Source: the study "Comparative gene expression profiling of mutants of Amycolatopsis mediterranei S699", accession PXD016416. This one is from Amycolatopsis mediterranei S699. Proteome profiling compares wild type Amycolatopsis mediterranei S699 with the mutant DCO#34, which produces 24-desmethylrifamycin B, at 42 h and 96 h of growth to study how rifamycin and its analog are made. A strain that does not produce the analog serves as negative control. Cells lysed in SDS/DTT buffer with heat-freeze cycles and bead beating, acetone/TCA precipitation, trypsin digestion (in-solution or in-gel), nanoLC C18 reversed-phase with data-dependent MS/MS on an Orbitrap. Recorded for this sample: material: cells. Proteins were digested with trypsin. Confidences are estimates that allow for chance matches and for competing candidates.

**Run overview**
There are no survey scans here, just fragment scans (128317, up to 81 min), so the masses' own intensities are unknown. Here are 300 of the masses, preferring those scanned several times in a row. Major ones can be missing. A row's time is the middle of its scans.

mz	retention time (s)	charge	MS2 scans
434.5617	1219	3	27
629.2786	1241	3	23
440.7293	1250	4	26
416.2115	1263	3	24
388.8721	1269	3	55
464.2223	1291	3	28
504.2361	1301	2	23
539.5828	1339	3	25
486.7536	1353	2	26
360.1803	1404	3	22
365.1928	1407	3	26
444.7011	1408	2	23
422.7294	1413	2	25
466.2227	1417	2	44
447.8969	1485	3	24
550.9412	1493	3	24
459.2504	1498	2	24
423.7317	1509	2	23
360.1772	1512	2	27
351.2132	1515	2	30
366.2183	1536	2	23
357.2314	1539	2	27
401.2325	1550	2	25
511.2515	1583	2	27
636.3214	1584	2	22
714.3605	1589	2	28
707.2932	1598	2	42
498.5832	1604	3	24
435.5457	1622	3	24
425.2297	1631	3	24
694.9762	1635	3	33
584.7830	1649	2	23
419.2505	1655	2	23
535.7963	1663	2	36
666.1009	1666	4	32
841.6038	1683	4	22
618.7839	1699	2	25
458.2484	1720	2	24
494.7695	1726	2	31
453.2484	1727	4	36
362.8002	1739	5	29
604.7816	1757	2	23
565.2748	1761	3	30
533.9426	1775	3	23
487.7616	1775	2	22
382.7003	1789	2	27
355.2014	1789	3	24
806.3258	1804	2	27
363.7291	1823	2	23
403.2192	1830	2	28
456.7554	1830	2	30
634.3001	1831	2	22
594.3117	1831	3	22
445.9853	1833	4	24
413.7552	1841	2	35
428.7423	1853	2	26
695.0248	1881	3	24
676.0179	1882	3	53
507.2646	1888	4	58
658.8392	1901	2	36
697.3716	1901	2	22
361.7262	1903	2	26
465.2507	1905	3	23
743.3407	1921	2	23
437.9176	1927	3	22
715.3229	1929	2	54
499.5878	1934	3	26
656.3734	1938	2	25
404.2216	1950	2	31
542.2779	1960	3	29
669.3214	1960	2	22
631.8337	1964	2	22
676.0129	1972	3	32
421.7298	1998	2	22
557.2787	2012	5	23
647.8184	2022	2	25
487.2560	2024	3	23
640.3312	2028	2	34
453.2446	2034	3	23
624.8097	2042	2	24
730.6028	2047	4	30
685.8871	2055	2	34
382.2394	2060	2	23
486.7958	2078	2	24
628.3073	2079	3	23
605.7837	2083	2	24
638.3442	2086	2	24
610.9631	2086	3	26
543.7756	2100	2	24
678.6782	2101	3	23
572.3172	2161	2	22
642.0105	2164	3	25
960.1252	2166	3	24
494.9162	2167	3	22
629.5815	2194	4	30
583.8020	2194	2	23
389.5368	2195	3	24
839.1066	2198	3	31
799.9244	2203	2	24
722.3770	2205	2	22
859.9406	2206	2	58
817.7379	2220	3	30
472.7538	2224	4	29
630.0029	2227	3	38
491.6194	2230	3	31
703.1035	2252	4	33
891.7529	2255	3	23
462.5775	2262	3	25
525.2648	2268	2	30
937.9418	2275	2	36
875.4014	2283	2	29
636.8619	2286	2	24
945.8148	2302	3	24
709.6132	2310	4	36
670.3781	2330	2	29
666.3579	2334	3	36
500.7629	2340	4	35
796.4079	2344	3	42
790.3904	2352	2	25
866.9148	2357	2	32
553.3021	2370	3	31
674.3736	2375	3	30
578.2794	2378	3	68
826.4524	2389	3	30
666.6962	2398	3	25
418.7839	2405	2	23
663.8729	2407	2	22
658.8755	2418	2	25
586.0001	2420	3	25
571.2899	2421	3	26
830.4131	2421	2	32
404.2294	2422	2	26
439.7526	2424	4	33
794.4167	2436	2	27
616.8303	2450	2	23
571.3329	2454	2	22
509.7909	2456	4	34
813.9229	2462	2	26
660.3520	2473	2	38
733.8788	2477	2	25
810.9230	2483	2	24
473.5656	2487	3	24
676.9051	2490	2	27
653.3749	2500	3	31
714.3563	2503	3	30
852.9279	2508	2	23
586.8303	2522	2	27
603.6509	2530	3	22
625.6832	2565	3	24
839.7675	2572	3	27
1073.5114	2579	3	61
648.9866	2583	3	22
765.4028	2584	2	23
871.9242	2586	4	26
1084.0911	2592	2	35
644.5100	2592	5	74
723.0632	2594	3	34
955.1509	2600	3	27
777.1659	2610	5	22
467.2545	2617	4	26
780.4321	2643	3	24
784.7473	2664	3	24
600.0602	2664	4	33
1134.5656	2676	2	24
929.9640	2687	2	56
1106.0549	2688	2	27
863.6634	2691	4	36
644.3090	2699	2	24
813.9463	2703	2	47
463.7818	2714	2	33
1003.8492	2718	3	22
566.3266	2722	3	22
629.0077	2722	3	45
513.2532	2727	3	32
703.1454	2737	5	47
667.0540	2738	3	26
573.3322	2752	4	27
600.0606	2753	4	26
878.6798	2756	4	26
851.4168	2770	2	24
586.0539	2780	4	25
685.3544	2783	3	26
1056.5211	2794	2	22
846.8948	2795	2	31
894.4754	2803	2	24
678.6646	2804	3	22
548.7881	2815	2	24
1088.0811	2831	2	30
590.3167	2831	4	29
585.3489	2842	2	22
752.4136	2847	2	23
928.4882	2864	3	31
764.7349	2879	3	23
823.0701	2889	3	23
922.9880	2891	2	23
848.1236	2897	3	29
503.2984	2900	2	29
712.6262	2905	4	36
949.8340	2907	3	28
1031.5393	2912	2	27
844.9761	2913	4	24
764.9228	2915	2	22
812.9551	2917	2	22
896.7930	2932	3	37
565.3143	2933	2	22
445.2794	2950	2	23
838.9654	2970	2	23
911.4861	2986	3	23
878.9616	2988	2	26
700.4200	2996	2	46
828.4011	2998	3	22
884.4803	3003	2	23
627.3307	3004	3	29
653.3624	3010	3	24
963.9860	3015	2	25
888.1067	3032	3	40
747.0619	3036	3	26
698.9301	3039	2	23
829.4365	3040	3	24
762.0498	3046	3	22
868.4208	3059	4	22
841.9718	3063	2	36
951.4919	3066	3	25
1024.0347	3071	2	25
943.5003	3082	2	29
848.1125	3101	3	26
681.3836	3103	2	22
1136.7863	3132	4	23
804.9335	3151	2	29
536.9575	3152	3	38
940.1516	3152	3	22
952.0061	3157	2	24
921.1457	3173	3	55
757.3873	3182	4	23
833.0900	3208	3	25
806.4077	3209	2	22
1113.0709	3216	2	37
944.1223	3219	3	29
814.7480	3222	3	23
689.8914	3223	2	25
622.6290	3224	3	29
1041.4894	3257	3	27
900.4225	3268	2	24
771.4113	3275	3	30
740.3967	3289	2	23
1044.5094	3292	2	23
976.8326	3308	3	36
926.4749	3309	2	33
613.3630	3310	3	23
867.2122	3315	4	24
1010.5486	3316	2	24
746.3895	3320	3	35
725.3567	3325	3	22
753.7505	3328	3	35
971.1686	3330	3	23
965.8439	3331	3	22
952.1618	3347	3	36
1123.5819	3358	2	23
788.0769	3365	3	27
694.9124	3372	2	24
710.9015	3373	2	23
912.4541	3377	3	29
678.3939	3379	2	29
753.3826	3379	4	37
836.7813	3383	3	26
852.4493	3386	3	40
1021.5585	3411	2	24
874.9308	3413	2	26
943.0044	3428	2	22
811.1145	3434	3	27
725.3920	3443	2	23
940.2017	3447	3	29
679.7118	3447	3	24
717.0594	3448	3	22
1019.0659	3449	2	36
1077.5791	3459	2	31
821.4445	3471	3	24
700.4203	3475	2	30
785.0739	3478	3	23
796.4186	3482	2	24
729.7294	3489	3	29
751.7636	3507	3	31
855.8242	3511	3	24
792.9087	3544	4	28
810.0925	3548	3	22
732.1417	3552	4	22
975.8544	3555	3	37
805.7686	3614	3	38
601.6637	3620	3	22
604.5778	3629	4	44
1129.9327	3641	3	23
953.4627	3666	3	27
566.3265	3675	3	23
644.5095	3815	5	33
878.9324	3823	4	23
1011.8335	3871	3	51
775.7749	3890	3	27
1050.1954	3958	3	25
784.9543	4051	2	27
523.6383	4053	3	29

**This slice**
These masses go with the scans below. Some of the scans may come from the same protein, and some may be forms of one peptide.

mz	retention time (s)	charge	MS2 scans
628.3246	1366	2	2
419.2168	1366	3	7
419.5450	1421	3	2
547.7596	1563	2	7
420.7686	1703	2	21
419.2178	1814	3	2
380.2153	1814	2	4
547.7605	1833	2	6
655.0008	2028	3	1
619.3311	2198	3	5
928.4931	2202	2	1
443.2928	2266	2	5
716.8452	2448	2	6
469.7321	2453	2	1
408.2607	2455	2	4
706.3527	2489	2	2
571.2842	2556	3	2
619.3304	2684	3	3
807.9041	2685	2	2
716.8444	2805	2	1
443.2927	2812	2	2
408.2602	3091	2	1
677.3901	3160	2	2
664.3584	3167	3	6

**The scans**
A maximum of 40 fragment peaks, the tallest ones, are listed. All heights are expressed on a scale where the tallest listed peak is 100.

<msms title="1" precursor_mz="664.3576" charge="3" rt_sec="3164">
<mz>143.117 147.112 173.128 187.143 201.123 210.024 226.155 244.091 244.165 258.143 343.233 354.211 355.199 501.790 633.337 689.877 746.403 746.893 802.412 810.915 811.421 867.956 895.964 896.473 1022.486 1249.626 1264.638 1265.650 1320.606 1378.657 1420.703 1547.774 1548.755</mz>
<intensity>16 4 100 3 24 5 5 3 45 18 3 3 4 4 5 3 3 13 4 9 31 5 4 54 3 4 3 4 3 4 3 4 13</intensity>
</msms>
Assignment: SLGIENIFDDRFIVQPK (fairly high, 90%)
From: UDP-N-acetylglucosamine 2-epimerase (RAM_45705, A0A9R0UE48)
Peak assignments: 147.112 = y1 | 173.128 = a2 | 201.123 = b2 | 226.155 = y2-H2O | 244.091 = internal EN | 244.165 = y2 | 258.143 = b3 | 354.211 = y3-H2O | 355.199 = y3-NH3 | 501.790 = y8++ | 746.403 = y12++ | 802.412 = y13-NH3++ | 810.915 = y13++ | 895.964 = y15++ | 1264.638 = y10 | 1265.650 = y10 isotope

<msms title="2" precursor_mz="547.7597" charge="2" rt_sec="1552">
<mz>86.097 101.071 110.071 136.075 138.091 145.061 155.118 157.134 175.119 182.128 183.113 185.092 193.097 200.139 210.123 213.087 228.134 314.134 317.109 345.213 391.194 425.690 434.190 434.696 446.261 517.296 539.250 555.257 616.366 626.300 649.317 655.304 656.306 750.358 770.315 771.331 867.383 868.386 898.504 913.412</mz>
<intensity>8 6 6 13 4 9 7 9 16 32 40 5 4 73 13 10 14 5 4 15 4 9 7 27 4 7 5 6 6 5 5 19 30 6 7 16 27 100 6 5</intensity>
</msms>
Assignment: QVPDTYSER (high, 99%)
From: Electron transfer flavoprotein subunit beta (RAM_08400, A0A9R0U750)
Peak assignments: 101.071 = a1 | 136.075 = imm Y | 175.119 = y1 | 200.139 = a2 | 210.123 = b2-H2O | 228.134 = b2 | 314.134 = internal PDT | 391.194 = y3 | 539.250 = prec-NH3++ | 655.304 = y5 | 867.383 = y7

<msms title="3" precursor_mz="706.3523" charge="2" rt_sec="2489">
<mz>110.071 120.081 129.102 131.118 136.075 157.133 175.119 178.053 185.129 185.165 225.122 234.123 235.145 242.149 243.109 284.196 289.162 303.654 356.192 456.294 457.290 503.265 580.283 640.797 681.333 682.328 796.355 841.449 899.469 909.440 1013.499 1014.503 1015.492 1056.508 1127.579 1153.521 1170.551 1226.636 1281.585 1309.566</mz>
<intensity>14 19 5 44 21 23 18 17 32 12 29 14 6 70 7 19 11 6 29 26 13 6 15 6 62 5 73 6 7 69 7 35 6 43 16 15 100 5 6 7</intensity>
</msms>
Assignment: LQNFLDTYQNR (high, 99%)
From: UDP-N-acetylglucosamine 2-epimerase (RAM_45705, A0A9R0UE48)
Peak assignments: 120.081 = imm F | 136.075 = imm Y | 175.119 = y1 | 225.122 = b2-NH3 | 242.149 = b2 | 243.109 = internal QN | 289.162 = y2 | 356.192 = b3 | 503.265 = b4 | 580.283 = y4 | 681.333 = y5 | 796.355 = y6 | 909.440 = y7 | 1056.508 = y8 | 1153.521 = y9-NH3 | 1170.551 = y9 | 1281.585 = y10-NH3

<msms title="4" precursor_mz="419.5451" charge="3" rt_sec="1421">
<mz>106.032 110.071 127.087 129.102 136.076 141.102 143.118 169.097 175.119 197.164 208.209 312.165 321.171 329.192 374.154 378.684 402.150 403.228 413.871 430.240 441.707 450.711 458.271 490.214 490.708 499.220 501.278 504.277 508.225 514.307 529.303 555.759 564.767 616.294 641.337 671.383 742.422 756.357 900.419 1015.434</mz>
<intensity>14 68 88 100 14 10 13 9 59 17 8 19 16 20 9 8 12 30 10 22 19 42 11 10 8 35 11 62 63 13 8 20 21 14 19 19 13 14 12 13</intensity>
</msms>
Assignment: KLN(+0.98)GSDHTLDR (high, 99%)
From: Electron transfer flavoprotein subunit beta (RAM_08400, A0A9R0U750)
Peak assignments: 110.071 = imm H | 175.119 = y1 | 312.165 = y5-H2O++ | 321.171 = y5++ | 378.684 = y6++ | 403.228 = y3 | 413.871 = prec-NH3+++ | 441.707 = y8-H2O++ | 450.711 = y8++ | 499.220 = y9-H2O++ | 504.277 = y4 | 508.225 = y9++ | 555.759 = y10-H2O++ | 564.767 = y10++ | 616.294 = b6 | 641.337 = y5 | 756.357 = y6 | 900.419 = y8 | 1015.434 = y9

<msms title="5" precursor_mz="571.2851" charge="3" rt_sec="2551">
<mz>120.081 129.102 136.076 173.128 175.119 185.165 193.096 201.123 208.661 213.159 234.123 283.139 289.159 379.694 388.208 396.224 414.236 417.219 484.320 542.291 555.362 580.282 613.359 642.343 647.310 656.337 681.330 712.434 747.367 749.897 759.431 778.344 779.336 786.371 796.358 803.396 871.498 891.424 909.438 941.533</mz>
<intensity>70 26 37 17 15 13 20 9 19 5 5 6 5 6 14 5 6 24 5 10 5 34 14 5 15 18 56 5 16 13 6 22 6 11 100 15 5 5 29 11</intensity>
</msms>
Compared with scan 3, this peptide measures about 300.14 Da heavier. Shared peaks include that scan's y1, y2, y4, y5, y6 and y7. Shifted by that mass: scan 3's b2 to 542.291 (b5 here), b3 to 656.337 (b6 here), b4 to 803.396 (b7 here).
Assignment: GDKLQNFLDTYQNR (high, 99%)
From: UDP-N-acetylglucosamine 2-epimerase (RAM_45705, A0A9R0UE48)
Peak assignments: 120.081 = imm F | 136.076 = imm Y | 175.119 = y1 | 283.139 = b3-H2O | 289.159 = y2 | 396.224 = b4-H2O | 414.236 = b4 | 417.219 = y3 | 542.291 = b5 | 580.282 = y4 | 656.337 = b6 | 681.330 = y5 | 778.344 = y6-H2O | 779.336 = y6-NH3 | 786.371 = b7-NH3 | 796.358 = y6 | 803.396 = b7 | 891.424 = y7-H2O | 909.438 = y7

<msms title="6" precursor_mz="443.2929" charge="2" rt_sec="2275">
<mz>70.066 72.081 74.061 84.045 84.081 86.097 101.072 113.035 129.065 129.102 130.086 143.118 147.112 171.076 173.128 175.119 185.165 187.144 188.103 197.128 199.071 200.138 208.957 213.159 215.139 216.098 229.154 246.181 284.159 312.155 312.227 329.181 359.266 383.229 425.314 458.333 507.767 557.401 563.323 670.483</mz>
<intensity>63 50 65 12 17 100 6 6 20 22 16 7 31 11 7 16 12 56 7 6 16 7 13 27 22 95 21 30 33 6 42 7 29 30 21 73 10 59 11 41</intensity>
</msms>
Assignment: TNIVVLVK (high, 99%)
From: Electron transfer flavoprotein subunit beta (RAM_08400, A0A9R0U750)
Peak assignments: 72.081 = imm V | 74.061 = a1 | 84.081 = imm K-NH3 | 86.097 = imm L/I | 129.102 = y1-H2O | 130.086 = y1-NH3 | 147.112 = y1 | 185.165 = internal IV-CO | 188.103 = a2 | 199.071 = b2-NH3 | 213.159 = internal IV | 216.098 = b2 | 229.154 = y2-NH3 | 246.181 = y2 | 312.155 = b3-NH3 | 312.227 = internal IVV | 329.181 = b3 | 359.266 = y3 | 425.314 = internal IVVL | 458.333 = y4 | 557.401 = y5 | 670.483 = y6

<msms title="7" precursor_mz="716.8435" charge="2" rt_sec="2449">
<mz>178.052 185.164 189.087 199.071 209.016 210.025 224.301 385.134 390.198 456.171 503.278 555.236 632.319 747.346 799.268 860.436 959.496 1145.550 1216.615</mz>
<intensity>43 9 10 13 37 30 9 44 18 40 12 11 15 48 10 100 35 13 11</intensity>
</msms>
Assignment: ESADAVLDEINEK (high, 99%)
From: Electron transfer flavoprotein subunit beta (RAM_08400, A0A9R0U750)
Peak assignments: 189.087 = a2 | 199.071 = b2-H2O | 385.134 = b4-H2O | 390.198 = y3 | 456.171 = b5-H2O | 503.278 = y4 | 555.236 = b6-H2O | 632.319 = y5 | 747.346 = y6 | 860.436 = y7 | 959.496 = y8 | 1145.550 = y10 | 1216.615 = y11

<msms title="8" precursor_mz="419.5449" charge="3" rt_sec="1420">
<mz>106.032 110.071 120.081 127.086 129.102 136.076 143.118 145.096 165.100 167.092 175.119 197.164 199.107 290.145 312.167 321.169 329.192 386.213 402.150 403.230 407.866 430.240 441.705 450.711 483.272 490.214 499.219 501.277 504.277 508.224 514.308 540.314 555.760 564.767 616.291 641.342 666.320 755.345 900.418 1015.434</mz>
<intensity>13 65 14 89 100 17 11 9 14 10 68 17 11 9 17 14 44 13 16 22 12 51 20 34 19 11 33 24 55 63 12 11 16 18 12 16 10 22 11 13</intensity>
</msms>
Same precursor as scan 4 and at about the same time. Recurring here: scan 4's y3, y4, y5++, y8, y8++, y9, y9++ and y10++.
Assignment: KLN(+0.98)GSDHTLDR (high, 99%)
From: Electron transfer flavoprotein subunit beta (RAM_08400, A0A9R0U750)
Peak assignments: 110.071 = imm H | 175.119 = y1 | 199.107 = b4-NH3++ | 290.145 = y2 | 312.167 = y5-H2O++ | 321.169 = y5++ | 403.230 = y3 | 441.705 = y8-H2O++ | 450.711 = y8++ | 499.219 = y9-H2O++ | 504.277 = y4 | 508.224 = y9++ | 555.760 = y10-H2O++ | 564.767 = y10++ | 616.291 = b6 | 900.418 = y8 | 1015.434 = y9

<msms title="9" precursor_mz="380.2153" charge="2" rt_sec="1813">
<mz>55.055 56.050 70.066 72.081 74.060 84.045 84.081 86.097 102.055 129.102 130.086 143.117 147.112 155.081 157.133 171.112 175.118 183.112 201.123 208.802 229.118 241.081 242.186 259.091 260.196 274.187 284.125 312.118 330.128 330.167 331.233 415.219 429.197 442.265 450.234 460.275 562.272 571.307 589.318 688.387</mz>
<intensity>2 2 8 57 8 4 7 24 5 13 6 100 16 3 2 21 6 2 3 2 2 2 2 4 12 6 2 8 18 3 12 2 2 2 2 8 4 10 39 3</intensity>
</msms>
Assignment: AVEEALK (high, 99%)
From: Electron transfer flavoprotein subunit beta (RAM_08400, A0A9R0U750)
Peak assignments: 72.081 = imm V | 84.045 = imm E-H2O | 84.081 = imm K-NH3 | 86.097 = imm L/I | 102.055 = imm E | 129.102 = y1-H2O | 130.086 = y1-NH3 | 143.117 = a2 | 147.112 = y1 | 171.112 = b2 | 201.123 = internal VE-CO | 229.118 = internal VE | 241.081 = internal EE-H2O | 242.186 = y2-H2O | 259.091 = internal EE | 260.196 = y2 | 312.118 = internal EEA-H2O | 330.128 = internal EEA | 331.233 = y3 | 429.197 = b4 | 442.265 = y4-H2O | 460.275 = y4 | 571.307 = y5-H2O | 589.318 = y5 | 688.387 = y6

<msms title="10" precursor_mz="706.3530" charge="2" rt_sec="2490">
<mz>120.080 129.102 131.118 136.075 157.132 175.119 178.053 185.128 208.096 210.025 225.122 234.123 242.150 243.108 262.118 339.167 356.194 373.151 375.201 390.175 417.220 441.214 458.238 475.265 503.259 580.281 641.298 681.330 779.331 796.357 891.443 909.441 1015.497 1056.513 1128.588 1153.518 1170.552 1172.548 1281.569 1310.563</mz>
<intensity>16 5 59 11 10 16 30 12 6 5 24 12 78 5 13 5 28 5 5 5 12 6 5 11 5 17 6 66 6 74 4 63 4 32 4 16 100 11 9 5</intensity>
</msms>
Same precursor as scan 3 and at about the same time. The peaks in common include that scan's b4, y1, y4, y5, y6, y7, y8 and y9.
Assignment: LQNFLDTYQNR (high, 99%)
From: UDP-N-acetylglucosamine 2-epimerase (RAM_45705, A0A9R0UE48)
Peak assignments: 120.080 = imm F | 136.075 = imm Y | 175.119 = y1 | 225.122 = b2-NH3 | 234.123 = internal NF-CO | 242.150 = b2 | 243.108 = internal QN | 262.118 = internal NF | 339.167 = b3-NH3 | 356.194 = b3 | 375.201 = internal NFL | 390.175 = internal QNF | 417.220 = y3 | 475.265 = a4 | 503.259 = b4 | 580.281 = y4 | 641.298 = y10-NH3++ | 681.330 = y5 | 779.331 = y6-NH3 | 796.357 = y6 | 909.441 = y7 | 1056.513 = y8 | 1153.518 = y9-NH3 | 1170.552 = y9

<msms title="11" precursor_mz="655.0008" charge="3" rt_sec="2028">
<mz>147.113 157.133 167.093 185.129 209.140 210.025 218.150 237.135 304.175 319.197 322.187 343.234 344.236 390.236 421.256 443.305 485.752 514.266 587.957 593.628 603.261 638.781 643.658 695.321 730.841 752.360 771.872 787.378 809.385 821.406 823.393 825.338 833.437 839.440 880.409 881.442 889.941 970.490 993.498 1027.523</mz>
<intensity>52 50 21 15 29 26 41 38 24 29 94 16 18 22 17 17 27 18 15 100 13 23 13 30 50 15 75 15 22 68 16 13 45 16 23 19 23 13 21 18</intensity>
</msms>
Assignment: AIHVSD(+57.02)EALHGSDAIATAK (very low, 35%); AIHVSDE(+57.02)ALHGSDAIATAK (very low, 30%)
The doubt is over which residue is modified.
From: Electron transfer flavoprotein subunit beta (RAM_08400, A0A9R0U750), if the peptide is right
Peak assignments (first sequence): 147.113 = y1 | 157.133 = a2 | 185.129 = b2 | 209.140 = internal HV-CO | 218.150 = y2 | 237.135 = internal HV | 304.175 = b3-H2O | 319.197 = y3 | 322.187 = b3 | 390.236 = y4 | 421.256 = b4 | 485.752 = y10++ | 593.628 = y17+++ | 695.321 = b13++ | 730.841 = b14++ | 771.872 = y15++ | 787.378 = b15++ | 809.385 = b7 | 821.406 = y16++ | 833.437 = y9 | 880.409 = b8 | 889.941 = y17++ | 970.490 = y10 | 993.498 = b9

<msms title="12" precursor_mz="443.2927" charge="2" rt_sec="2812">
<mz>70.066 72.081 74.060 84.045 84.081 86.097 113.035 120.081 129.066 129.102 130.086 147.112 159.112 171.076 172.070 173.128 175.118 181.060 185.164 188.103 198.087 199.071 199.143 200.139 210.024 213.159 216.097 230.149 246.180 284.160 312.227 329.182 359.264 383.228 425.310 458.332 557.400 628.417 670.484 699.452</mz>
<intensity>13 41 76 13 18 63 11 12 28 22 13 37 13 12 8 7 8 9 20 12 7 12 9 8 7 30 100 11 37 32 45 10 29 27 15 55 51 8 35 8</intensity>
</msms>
Same precursor as scan 6, but 9 min later. Recurring here: that scan's b2, b3, y1, y2, y3, y4, y5 and y6.
Assignment: TNIVVLVK (high, 99%)
From: Electron transfer flavoprotein subunit beta (RAM_08400, A0A9R0U750)
Peak assignments: 72.081 = imm V | 74.060 = a1 | 84.081 = imm K-NH3 | 86.097 = imm L/I | 129.102 = y1-H2O | 130.086 = y1-NH3 | 147.112 = y1 | 185.164 = internal IV-CO | 188.103 = a2 | 198.087 = b2-H2O | 199.071 = b2-NH3 | 199.143 = internal VV | 213.159 = internal IV | 216.097 = b2 | 246.180 = y2 | 312.227 = internal IVV | 329.182 = b3 | 359.264 = y3 | 425.310 = internal IVVL | 458.332 = y4 | 557.400 = y5 | 670.484 = y6

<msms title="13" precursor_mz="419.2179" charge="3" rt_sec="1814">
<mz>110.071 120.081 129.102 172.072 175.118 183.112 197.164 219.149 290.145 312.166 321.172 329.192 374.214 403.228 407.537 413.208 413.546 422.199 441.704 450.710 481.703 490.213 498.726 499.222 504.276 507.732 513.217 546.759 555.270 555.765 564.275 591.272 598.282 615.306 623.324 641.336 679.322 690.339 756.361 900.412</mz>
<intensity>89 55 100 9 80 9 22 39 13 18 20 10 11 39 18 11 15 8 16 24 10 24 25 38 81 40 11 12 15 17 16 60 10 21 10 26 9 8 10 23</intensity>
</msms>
Against scan 8, this peptide measures about 0.98 Da lighter. The peaks in common include that scan's y1, y2, y3, y4, y5++, y8 and y8++. Moved by the same mass, divided by the ion's charge: scan 8's b6 to 615.306, y9++ to 507.732, y10++ to 564.275.
Assignment: KLNGSDHTLDR (high, 99%)
From: Electron transfer flavoprotein subunit beta (RAM_08400, A0A9R0U750)
Peak assignments: 110.071 = imm H | 172.072 = internal NG | 175.118 = y1 | 290.145 = y2 | 312.166 = y5-H2O++ | 321.172 = y5++ | 403.228 = y3 | 413.208 = prec-H2O+++ | 413.546 = prec-NH3+++ | 422.199 = y7++ | 441.704 = y8-H2O++ | 450.710 = y8++ | 498.726 = y9-H2O++ | 499.222 = y9-NH3++ | 504.276 = y4 | 507.732 = y9++ | 555.270 = y10-H2O++ | 555.765 = y10-NH3++ | 564.275 = y10++ | 598.282 = b6-NH3 | 615.306 = b6 | 623.324 = y5-H2O | 641.336 = y5 | 756.361 = y6 | 900.412 = y8

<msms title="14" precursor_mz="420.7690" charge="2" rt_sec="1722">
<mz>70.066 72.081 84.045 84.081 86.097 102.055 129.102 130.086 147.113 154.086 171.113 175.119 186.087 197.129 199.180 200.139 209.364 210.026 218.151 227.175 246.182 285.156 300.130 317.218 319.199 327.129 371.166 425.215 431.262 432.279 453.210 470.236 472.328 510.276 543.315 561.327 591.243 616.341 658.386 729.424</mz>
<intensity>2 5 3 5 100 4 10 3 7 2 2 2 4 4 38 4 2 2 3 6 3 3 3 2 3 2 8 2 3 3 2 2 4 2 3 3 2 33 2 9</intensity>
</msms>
Assignment: unknown

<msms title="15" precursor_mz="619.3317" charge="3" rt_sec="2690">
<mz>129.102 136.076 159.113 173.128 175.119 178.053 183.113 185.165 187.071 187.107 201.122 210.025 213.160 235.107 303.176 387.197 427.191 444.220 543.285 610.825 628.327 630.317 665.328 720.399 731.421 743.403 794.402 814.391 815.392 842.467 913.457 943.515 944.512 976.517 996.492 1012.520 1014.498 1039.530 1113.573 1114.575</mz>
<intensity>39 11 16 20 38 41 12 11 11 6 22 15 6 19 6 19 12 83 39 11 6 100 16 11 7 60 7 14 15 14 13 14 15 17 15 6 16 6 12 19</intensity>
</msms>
Assignment: IKEAGEGEVTVISVGPDR (high, 98%)
From: Electron transfer flavoprotein subunit beta (RAM_08400, A0A9R0U750)
Peak assignments: 159.113 = internal SV-CO | 173.128 = internal VT-CO | 175.119 = y1 | 183.113 = internal VT-H2O | 185.165 = internal VI-CO | 187.071 = internal GE | 187.107 = internal SV | 201.122 = internal VT | 213.160 = internal VI | 387.197 = y3 | 427.191 = y4-NH3 | 444.220 = y4 | 543.285 = y5 | 628.327 = b6 | 630.317 = y6 | 743.403 = y7 | 814.391 = b8 | 842.467 = y8 | 913.457 = b9 | 943.515 = y9 | 944.512 = y9 isotope | 996.492 = b10-H2O | 1014.498 = b10 | 1113.573 = b11

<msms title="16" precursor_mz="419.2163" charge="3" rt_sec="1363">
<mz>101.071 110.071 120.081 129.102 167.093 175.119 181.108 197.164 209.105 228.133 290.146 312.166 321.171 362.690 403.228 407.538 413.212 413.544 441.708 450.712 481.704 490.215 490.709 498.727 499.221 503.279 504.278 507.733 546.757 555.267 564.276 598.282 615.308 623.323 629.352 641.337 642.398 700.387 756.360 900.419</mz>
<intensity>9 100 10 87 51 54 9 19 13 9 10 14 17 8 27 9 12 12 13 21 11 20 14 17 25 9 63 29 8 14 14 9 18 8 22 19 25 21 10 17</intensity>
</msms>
The same precursor as scan 13, but 8 min earlier. The peaks in common include that scan's y4, y5, y5++, y6, y8, y8++, y9++ and y10++.
Assignment: KLNGSDHTLDR (high, 99%)
From: Electron transfer flavoprotein subunit beta (RAM_08400, A0A9R0U750)
Peak assignments: 110.071 = imm H | 175.119 = y1 | 228.133 = internal LN | 290.146 = y2 | 312.166 = y5-H2O++ | 321.171 = y5++ | 403.228 = y3 | 413.212 = prec-H2O+++ | 413.544 = prec-NH3+++ | 441.708 = y8-H2O++ | 450.712 = y8++ | 498.727 = y9-H2O++ | 499.221 = y9-NH3++ | 504.278 = y4 | 507.733 = y9++ | 555.267 = y10-H2O++ | 564.276 = y10++ | 598.282 = b6-NH3 | 615.308 = b6 | 623.323 = y5-H2O | 641.337 = y5 | 756.360 = y6 | 900.419 = y8

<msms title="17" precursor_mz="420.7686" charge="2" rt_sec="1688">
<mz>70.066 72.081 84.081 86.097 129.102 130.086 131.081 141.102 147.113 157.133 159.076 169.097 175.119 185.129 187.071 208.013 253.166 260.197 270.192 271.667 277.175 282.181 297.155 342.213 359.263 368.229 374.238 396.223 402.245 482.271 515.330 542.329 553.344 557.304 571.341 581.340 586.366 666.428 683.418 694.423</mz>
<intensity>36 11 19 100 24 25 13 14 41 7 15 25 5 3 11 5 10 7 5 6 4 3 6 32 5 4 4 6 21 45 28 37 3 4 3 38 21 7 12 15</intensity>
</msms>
Assignment: KAGPLGGLK (very low, 25%); LRPDVLK (very low, 25%)
The evidence is split between these peptides.
From: Acyl-CoA transferase/carnitine dehydratase (RAM_12605, A0A9R0NUU0), if the peptide is right
Peak assignments (first sequence): 70.066 = imm P | 84.081 = imm K-NH3 | 86.097 = imm L/I | 129.102 = y1-H2O | 130.086 = y1-NH3 | 147.113 = y1 | 169.097 = b4-NH3++ | 260.197 = y2 | 374.238 = y4 | 553.344 = a7 | 581.340 = b7 | 666.428 = a8 | 694.423 = b8

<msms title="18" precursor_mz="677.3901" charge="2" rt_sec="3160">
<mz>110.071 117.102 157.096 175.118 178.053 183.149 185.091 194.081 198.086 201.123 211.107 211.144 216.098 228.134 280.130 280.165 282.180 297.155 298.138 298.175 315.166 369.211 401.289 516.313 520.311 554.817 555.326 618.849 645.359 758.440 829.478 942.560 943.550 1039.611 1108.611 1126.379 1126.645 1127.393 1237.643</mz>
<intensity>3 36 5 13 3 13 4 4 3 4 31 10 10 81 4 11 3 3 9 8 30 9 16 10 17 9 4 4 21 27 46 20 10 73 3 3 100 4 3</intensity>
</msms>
Assignment: VQSPLALEDLLR (high, 99%)
From: Lrp/AsnC family transcriptional regulator (RAM_24800, A0A9R0UA72)
Peak assignments: 157.096 = internal SP-CO | 175.118 = y1 | 183.149 = internal PL-CO | 185.091 = internal SP | 198.086 = internal QS-H2O | 211.107 = b2-NH3 | 211.144 = internal PL | 216.098 = internal QS | 228.134 = b2 | 280.165 = internal SPL-H2O | 282.180 = internal PLA | 297.155 = b3-H2O | 298.138 = b3-NH3 | 298.175 = internal SPL | 315.166 = b3 | 369.211 = internal SPLA | 401.289 = y3 | 516.313 = y4 | 520.311 = y9++ | 554.817 = y10-H2O++ | 618.849 = y11-H2O++ | 645.359 = y5 | 758.440 = y6 | 829.478 = y7 | 942.560 = y8 | 1039.611 = y9 | 1126.645 = y10

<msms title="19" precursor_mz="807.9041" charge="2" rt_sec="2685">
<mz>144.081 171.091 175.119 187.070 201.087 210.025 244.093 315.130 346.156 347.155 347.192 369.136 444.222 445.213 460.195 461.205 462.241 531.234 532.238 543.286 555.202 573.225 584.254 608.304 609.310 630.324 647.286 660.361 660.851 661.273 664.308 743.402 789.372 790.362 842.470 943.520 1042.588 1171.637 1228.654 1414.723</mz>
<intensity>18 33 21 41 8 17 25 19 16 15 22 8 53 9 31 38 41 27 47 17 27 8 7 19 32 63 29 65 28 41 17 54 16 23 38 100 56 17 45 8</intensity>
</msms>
Relative to scan 15, this peptide measures about 241.18 Da lighter. Shared peaks include scan 15's y1, y4, y5, y6, y7, y8 and y9. Shifted by that mass: that scan's b8 to 573.225 (b6 here).
Assignment: EAGEGEVTVISVGPDR (high, 99%)
From: Electron transfer flavoprotein subunit beta (RAM_08400, A0A9R0U750)
Peak assignments: 175.119 = y1 | 187.070 = internal GE | 201.087 = b2 | 244.093 = internal GEG | 315.130 = internal AGEG | 369.136 = b4-H2O | 444.222 = y4 | 543.286 = y5 | 555.202 = b6-H2O | 573.225 = b6 | 630.324 = y6 | 743.402 = y7 | 842.470 = y8 | 943.520 = y9 | 1042.588 = y10 | 1171.637 = y11 | 1228.654 = y12 | 1414.723 = y14

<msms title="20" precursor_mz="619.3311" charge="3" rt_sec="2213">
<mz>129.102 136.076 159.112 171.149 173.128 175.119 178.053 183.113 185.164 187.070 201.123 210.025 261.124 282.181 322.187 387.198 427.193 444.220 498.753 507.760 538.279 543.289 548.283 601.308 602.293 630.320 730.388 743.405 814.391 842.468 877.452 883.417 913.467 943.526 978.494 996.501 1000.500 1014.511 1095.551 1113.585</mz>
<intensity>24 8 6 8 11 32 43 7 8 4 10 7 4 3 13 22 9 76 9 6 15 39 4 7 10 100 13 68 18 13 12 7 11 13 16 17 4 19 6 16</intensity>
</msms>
Same precursor as scan 15, but 8 min earlier. The peaks in common include that scan's y1, y3, y4, y5, y6, y7, y8 and y9.
Assignment: IKEAGEGEVTVISVGPDR (high, 98%)
From: Electron transfer flavoprotein subunit beta (RAM_08400, A0A9R0U750)
Peak assignments: 173.128 = internal VT-CO | 175.119 = y1 | 183.113 = internal VT-H2O | 187.070 = internal GE | 201.123 = internal VT | 387.198 = y3 | 427.193 = y4-NH3 | 444.220 = y4 | 498.753 = b10-H2O++ | 507.760 = b10++ | 543.289 = y5 | 548.283 = b11-H2O++ | 630.320 = y6 | 743.405 = y7 | 814.391 = b8 | 842.468 = y8 | 913.467 = b9 | 943.526 = y9 | 996.501 = b10-H2O | 1014.511 = b10 | 1113.585 = b11

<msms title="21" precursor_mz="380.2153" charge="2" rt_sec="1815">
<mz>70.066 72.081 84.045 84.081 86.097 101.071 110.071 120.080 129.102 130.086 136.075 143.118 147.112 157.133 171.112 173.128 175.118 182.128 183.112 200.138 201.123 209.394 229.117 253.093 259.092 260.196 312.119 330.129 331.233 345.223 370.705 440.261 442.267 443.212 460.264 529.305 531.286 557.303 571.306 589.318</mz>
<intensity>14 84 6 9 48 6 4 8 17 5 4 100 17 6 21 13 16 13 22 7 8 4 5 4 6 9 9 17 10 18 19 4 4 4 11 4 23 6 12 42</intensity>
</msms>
The same precursor as scan 9 and at about the same time. Recurring here: that scan's b2, y1, y2, y3 and y5.
Assignment: AVEEALK (fairly high, 95%)
From: Electron transfer flavoprotein subunit beta (RAM_08400, A0A9R0U750)
Peak assignments: 72.081 = imm V | 84.045 = imm E-H2O | 84.081 = imm K-NH3 | 86.097 = imm L/I | 129.102 = y1-H2O | 130.086 = y1-NH3 | 143.118 = a2 | 147.112 = y1 | 171.112 = b2 | 201.123 = internal VE-CO | 229.117 = internal VE | 259.092 = internal EE | 260.196 = y2 | 312.119 = internal EEA-H2O | 330.129 = internal EEA | 331.233 = y3 | 442.267 = y4-H2O | 443.212 = internal EEAL | 571.306 = y5-H2O | 589.318 = y5

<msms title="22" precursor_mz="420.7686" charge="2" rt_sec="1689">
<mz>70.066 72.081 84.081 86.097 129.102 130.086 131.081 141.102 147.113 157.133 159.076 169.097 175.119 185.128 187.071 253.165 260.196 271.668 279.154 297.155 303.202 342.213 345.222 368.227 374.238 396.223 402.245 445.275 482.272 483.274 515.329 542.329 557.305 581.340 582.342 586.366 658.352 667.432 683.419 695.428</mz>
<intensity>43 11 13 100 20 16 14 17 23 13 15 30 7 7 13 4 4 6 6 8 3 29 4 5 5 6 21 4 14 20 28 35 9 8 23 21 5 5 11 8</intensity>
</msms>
Assignment: KAGPLGGLK (low, 50%); LRPDVLK (very low, 10%)
The evidence is split between these peptides.
From: Acyl-CoA transferase/carnitine dehydratase (RAM_12605, A0A9R0NUU0), if the peptide is right
Peak assignments (first sequence): 70.066 = imm P | 84.081 = imm K-NH3 | 86.097 = imm L/I | 129.102 = y1-H2O | 130.086 = y1-NH3 | 147.113 = y1 | 169.097 = b4-NH3++ | 260.196 = y2 | 374.238 = y4 | 581.340 = b7

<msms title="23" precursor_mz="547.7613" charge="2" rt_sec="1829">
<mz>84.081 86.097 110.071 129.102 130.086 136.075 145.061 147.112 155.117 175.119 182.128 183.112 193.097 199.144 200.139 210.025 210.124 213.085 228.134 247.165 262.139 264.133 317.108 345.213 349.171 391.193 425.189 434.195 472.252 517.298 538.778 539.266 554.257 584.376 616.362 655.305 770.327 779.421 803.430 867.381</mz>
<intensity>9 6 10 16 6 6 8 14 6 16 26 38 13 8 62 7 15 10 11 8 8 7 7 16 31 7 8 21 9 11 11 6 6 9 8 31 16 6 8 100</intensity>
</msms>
The same precursor as scan 2, but 5 min later. The peaks in common include that scan's b2, y1, y3, y5 and y7.
Assignment: QVPDTYSER (high, 99%)
From: Electron transfer flavoprotein subunit beta (RAM_08400, A0A9R0U750)
Peak assignments: 136.075 = imm Y | 175.119 = y1 | 200.139 = a2 | 210.124 = b2-H2O | 213.085 = internal PD | 228.134 = b2 | 391.193 = y3 | 425.189 = y7-H2O++ | 434.195 = y7++ | 554.257 = y4 | 655.305 = y5 | 770.327 = y6 | 867.381 = y7

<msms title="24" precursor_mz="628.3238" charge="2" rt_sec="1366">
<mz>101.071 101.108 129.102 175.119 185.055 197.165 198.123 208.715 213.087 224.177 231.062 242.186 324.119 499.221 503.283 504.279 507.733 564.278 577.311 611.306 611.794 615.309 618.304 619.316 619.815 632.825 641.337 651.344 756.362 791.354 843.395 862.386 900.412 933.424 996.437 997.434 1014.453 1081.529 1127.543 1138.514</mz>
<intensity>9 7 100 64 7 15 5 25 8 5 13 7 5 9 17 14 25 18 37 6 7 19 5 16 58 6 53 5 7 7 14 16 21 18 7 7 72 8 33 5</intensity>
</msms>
The same neutral mass as scan 13, at another charge, but 7 min earlier. Shared peaks include scan 13's b6, y1, y4, y5, y6, y8, y9++ and y10++.
Assignment: KLNGSDHTLDR (high, 99%)
From: Electron transfer flavoprotein subunit beta (RAM_08400, A0A9R0U750)
Peak assignments: 101.108 = a1 | 175.119 = y1 | 224.177 = b2-H2O | 242.186 = b2 | 499.221 = y9-NH3++ | 504.279 = y4 | 507.733 = y9++ | 564.278 = y10++ | 615.309 = b6 | 619.316 = prec-H2O++ | 619.815 = prec-NH3++ | 641.337 = y5 | 756.362 = y6 | 843.395 = y7 | 900.412 = y8 | 997.434 = y9-NH3 | 1014.453 = y9 | 1081.529 = b10 | 1127.543 = y10

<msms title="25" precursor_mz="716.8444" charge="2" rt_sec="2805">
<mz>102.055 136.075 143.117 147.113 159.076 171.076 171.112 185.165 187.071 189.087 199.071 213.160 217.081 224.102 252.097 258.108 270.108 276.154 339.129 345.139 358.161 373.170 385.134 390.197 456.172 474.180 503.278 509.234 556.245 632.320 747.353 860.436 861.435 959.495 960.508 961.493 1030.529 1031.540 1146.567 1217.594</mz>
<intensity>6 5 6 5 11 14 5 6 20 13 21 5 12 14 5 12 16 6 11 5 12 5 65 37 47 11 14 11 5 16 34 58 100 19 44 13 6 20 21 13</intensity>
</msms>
The same precursor as scan 7, but 6 min later. Recurring here: scan 7's y3, y4, y5, y6, y7 and y8.
Assignment: ESADAVLDEINEK (high, 99%)
From: Electron transfer flavoprotein subunit beta (RAM_08400, A0A9R0U750)
Peak assignments: 102.055 = a1 | 143.117 = internal AV-CO | 147.113 = y1 | 159.076 = internal SA | 171.112 = internal AV | 185.165 = internal VL-CO | 187.071 = internal AD | 189.087 = a2 | 199.071 = b2-H2O | 213.160 = internal VL | 217.081 = b2 | 258.108 = internal ADA | 270.108 = b3-H2O | 276.154 = y2 | 345.139 = internal SADA | 358.161 = internal LDE | 373.170 = y3-NH3 | 385.134 = b4-H2O | 390.197 = y3 | 456.172 = b5-H2O | 474.180 = b5 | 503.278 = y4 | 632.320 = y5 | 747.353 = y6 | 860.436 = y7 | 959.495 = y8 | 1030.529 = y9

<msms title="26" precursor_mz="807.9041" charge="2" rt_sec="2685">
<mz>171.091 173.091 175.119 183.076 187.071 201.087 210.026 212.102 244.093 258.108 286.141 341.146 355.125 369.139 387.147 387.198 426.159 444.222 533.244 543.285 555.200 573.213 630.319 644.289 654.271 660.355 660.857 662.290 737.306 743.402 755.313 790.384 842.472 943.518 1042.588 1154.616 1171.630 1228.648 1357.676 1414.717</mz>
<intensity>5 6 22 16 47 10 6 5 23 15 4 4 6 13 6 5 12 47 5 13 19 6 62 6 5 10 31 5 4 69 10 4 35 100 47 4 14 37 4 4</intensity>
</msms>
Same precursor as scan 19 and at about the same time. Shared peaks include scan 19's y6, y7, y8, y9, y10, y11, y12 and y14.
Assignment: EAGEGEVTVISVGPDR (high, 99%)
From: Electron transfer flavoprotein subunit beta (RAM_08400, A0A9R0U750)
Peak assignments: 173.091 = a2 | 175.119 = y1 | 183.076 = b2-H2O | 187.071 = internal GE | 201.087 = b2 | 244.093 = internal GEG | 258.108 = b3 | 286.141 = internal GEV | 369.139 = b4-H2O | 387.147 = b4 | 387.198 = y3 | 426.159 = b5-H2O | 444.222 = y4 | 543.285 = y5 | 555.200 = b6-H2O | 573.213 = b6 | 630.319 = y6 | 654.271 = b7-H2O | 743.402 = y7 | 755.313 = b8-H2O | 842.472 = y8 | 943.518 = y9 | 1042.588 = y10 | 1171.630 = y11 | 1228.648 = y12 | 1414.717 = y14

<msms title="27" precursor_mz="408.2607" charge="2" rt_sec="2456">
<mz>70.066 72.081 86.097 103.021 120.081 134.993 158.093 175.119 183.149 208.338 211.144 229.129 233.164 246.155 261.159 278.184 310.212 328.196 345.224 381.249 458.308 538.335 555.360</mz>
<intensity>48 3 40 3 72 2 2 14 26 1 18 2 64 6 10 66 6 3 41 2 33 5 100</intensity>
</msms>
Assignment: FLPLVAR (high, 99%)
From: UDP-N-acetylglucosamine 2-epimerase (RAM_45705, A0A9R0UE48)
Peak assignments: 70.066 = imm P | 72.081 = imm V | 86.097 = imm L/I | 120.081 = imm F | 158.093 = y1-NH3 | 175.119 = y1 | 183.149 = internal LP-CO | 211.144 = internal LP | 229.129 = y2-NH3 | 233.164 = a2 | 246.155 = y2 | 261.159 = b2 | 278.184 = y5++ | 310.212 = internal PLV | 328.196 = y3-NH3 | 345.224 = y3 | 381.249 = internal PLVA | 458.308 = y4 | 538.335 = y5-NH3 | 555.360 = y5

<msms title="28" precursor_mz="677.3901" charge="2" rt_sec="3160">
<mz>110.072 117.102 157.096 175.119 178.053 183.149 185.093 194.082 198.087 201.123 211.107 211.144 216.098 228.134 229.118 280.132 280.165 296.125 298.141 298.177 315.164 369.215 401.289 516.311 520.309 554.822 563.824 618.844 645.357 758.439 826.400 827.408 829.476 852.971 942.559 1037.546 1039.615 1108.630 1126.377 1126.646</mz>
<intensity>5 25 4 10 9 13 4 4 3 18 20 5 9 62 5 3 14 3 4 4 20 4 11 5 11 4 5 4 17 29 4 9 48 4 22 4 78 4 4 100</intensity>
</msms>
Same precursor as scan 18 and at about the same time. The peaks in common include that scan's y4, y5, y6, y7, y8, y9, y9++ and y10.
Assignment: VQSPLALEDLLR (high, 99%)
From: Lrp/AsnC family transcriptional regulator (RAM_24800, A0A9R0UA72)
Peak assignments: 157.096 = internal SP-CO | 175.119 = y1 | 183.149 = internal PL-CO | 185.093 = internal SP | 198.087 = internal QS-H2O | 201.123 = internal DL-CO | 211.107 = b2-NH3 | 211.144 = internal PL | 216.098 = internal QS | 228.134 = b2 | 229.118 = internal DL | 280.165 = internal SPL-H2O | 298.141 = b3-NH3 | 298.177 = internal SPL | 315.164 = b3 | 369.215 = internal SPLA | 401.289 = y3 | 516.311 = y4 | 520.309 = y9++ | 554.822 = y10-H2O++ | 563.824 = y10++ | 618.844 = y11-H2O++ | 645.357 = y5 | 758.439 = y6 | 829.476 = y7 | 942.559 = y8 | 1039.615 = y9 | 1108.630 = y10-H2O | 1126.646 = y10

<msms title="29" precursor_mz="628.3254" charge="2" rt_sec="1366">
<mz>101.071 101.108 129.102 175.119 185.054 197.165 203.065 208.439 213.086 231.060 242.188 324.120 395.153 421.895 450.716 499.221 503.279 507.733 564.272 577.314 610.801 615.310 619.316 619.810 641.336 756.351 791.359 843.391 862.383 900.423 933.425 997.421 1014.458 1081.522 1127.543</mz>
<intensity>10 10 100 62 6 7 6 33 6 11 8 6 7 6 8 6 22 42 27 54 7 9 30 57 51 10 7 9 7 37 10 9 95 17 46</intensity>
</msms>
Same precursor as scan 24 and at about the same time. The peaks in common include that scan's y5, y6, y7, y8, y9, y9++, y10 and y10++.
Assignment: KLNGSDHTLDR (high, 99%)
From: Electron transfer flavoprotein subunit beta (RAM_08400, A0A9R0U750)
Peak assignments: 101.108 = a1 | 175.119 = y1 | 185.054 = internal SD-H2O | 203.065 = internal SD | 242.188 = b2 | 450.716 = y8++ | 499.221 = y9-NH3++ | 507.733 = y9++ | 564.272 = y10++ | 615.310 = b6 | 619.316 = prec-H2O++ | 619.810 = prec-NH3++ | 641.336 = y5 | 756.351 = y6 | 843.391 = y7 | 900.423 = y8 | 997.421 = y9-NH3 | 1014.458 = y9 | 1081.522 = b10 | 1127.543 = y10

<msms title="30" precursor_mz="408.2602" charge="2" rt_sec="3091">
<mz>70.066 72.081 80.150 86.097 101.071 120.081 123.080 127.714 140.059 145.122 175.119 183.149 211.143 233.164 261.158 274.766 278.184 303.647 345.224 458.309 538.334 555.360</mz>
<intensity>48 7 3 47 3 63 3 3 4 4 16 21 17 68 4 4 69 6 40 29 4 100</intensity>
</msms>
Same precursor as scan 27, but 11 min later. Recurring here: that scan's b2, y1, y3, y4, y5 and y5++.
Assignment: FLPLVAR (high, 98%)
From: UDP-N-acetylglucosamine 2-epimerase (RAM_45705, A0A9R0UE48)
Peak assignments: 70.066 = imm P | 72.081 = imm V | 86.097 = imm L/I | 120.081 = imm F | 175.119 = y1 | 183.149 = internal LP-CO | 211.143 = internal LP | 233.164 = a2 | 261.158 = b2 | 278.184 = y5++ | 345.224 = y3 | 458.309 = y4 | 538.334 = y5-NH3 | 555.360 = y5

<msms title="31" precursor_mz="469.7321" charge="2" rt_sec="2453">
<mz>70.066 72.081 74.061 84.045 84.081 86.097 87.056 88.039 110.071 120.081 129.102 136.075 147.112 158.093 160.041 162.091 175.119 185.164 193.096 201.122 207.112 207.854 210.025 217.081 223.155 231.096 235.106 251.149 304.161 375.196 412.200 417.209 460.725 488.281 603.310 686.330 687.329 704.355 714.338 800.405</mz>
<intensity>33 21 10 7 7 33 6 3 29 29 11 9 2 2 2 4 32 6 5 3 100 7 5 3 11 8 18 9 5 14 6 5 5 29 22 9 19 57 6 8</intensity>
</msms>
Assignment: SFTDLAER (high, 99%)
From: Lrp/AsnC family transcriptional regulator (RAM_24800, A0A9R0UA72)
Peak assignments: 74.061 = imm T | 84.045 = imm E-H2O | 86.097 = imm L/I | 88.039 = imm D | 120.081 = imm F | 158.093 = y1-NH3 | 175.119 = y1 | 207.112 = a2 | 217.081 = internal TD | 235.106 = b2 | 304.161 = y2 | 375.196 = y3 | 417.209 = y7-H2O++ | 460.725 = prec-H2O++ | 488.281 = y4 | 603.310 = y5 | 687.329 = y6-NH3 | 704.355 = y6

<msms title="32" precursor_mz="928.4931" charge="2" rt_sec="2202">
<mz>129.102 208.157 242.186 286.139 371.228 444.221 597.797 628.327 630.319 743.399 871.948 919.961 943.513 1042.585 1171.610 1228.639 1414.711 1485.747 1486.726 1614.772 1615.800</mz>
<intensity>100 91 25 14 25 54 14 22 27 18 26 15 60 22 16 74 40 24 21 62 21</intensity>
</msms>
The same neutral mass as scan 20, at another charge and at about the same time. The peaks in common include that scan's y4, y6, y7 and y9.
Assignment: IKEAGEGEVTVISVGPDR (high, 99%)
From: Electron transfer flavoprotein subunit beta (RAM_08400, A0A9R0U750)
Peak assignments: 242.186 = b2 | 286.139 = internal GEV | 371.228 = b3 | 444.221 = y4 | 628.327 = b6 | 630.319 = y6 | 743.399 = y7 | 871.948 = y17++ | 919.961 = prec-NH3++ | 943.513 = y9 | 1042.585 = y10 | 1171.610 = y11 | 1228.639 = y12 | 1414.711 = y14 | 1485.747 = y15 | 1614.772 = y16

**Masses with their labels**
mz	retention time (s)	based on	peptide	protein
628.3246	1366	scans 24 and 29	KLNGSDHTLDR	Electron transfer flavoprotein subunit beta (A0A9R0U750)
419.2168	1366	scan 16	KLNGSDHTLDR	Electron transfer flavoprotein subunit beta (A0A9R0U750)
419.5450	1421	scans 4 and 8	KLN(+0.98)GSDHTLDR	Electron transfer flavoprotein subunit beta (A0A9R0U750)
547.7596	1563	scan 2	QVPDTYSER	Electron transfer flavoprotein subunit beta (A0A9R0U750)
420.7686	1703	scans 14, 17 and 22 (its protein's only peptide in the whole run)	KAGPLGGLK (uncertain)	Acyl-CoA transferase/carnitine dehydratase (A0A9R0NUU0), if the peptide is right (rests on one peptide)
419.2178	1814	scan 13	KLNGSDHTLDR	Electron transfer flavoprotein subunit beta (A0A9R0U750)
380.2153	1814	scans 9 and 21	AVEEALK	Electron transfer flavoprotein subunit beta (A0A9R0U750)
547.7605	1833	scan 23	QVPDTYSER	Electron transfer flavoprotein subunit beta (A0A9R0U750)
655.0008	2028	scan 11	AIHVSD(+57.02)EALHGSDAIATAK (only a guess)	Electron transfer flavoprotein subunit beta (A0A9R0U750), if the peptide is right
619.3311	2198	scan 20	IKEAGEGEVTVISVGPDR	Electron transfer flavoprotein subunit beta (A0A9R0U750)
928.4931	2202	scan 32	IKEAGEGEVTVISVGPDR	Electron transfer flavoprotein subunit beta (A0A9R0U750)
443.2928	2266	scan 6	TNIVVLVK	Electron transfer flavoprotein subunit beta (A0A9R0U750)
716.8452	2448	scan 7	ESADAVLDEINEK	Electron transfer flavoprotein subunit beta (A0A9R0U750)
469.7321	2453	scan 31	SFTDLAER	Lrp/AsnC family transcriptional regulator (A0A9R0UA72)
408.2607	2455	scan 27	FLPLVAR	UDP-N-acetylglucosamine 2-epimerase (A0A9R0UE48)
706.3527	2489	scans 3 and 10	LQNFLDTYQNR	UDP-N-acetylglucosamine 2-epimerase (A0A9R0UE48)
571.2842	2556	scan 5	GDKLQNFLDTYQNR	UDP-N-acetylglucosamine 2-epimerase (A0A9R0UE48)
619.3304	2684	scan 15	IKEAGEGEVTVISVGPDR	Electron transfer flavoprotein subunit beta (A0A9R0U750)
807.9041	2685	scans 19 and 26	EAGEGEVTVISVGPDR	Electron transfer flavoprotein subunit beta (A0A9R0U750)
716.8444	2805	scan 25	ESADAVLDEINEK	Electron transfer flavoprotein subunit beta (A0A9R0U750)
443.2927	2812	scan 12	TNIVVLVK	Electron transfer flavoprotein subunit beta (A0A9R0U750)
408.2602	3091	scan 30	FLPLVAR	UDP-N-acetylglucosamine 2-epimerase (A0A9R0UE48)
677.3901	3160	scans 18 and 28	VQSPLALEDLLR	Lrp/AsnC family transcriptional regulator (A0A9R0UA72)
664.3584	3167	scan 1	SLGIENIFDDRFIVQPK	UDP-N-acetylglucosamine 2-epimerase (A0A9R0UE48)

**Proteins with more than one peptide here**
- Scans 1, 3, 5, 10, 27 and 30: 4 peptides of UDP-N-acetylglucosamine 2-epimerase (RAM_45705, A0A9R0UE48). These scans cover residues 257-273, 279-285 and 331-344 of its 369 residues.
- Scans 2, 4, 6, 7, 8, 9, 12, 13, 15, 16, 19, 20, 21, 23, 24, 25, 26, 29 and 32: 7 peptides of Electron transfer flavoprotein subunit beta (RAM_08400, A0A9R0U750). These scans cover residues 2-67 of its 261 residues. Scan 11 may belong here too.
- Scans 18, 28 and 31: 2 peptides of Lrp/AsnC family transcriptional regulator (RAM_24800, A0A9R0UA72). These scans cover residues 24-31 and 113-124 of its 151 residues.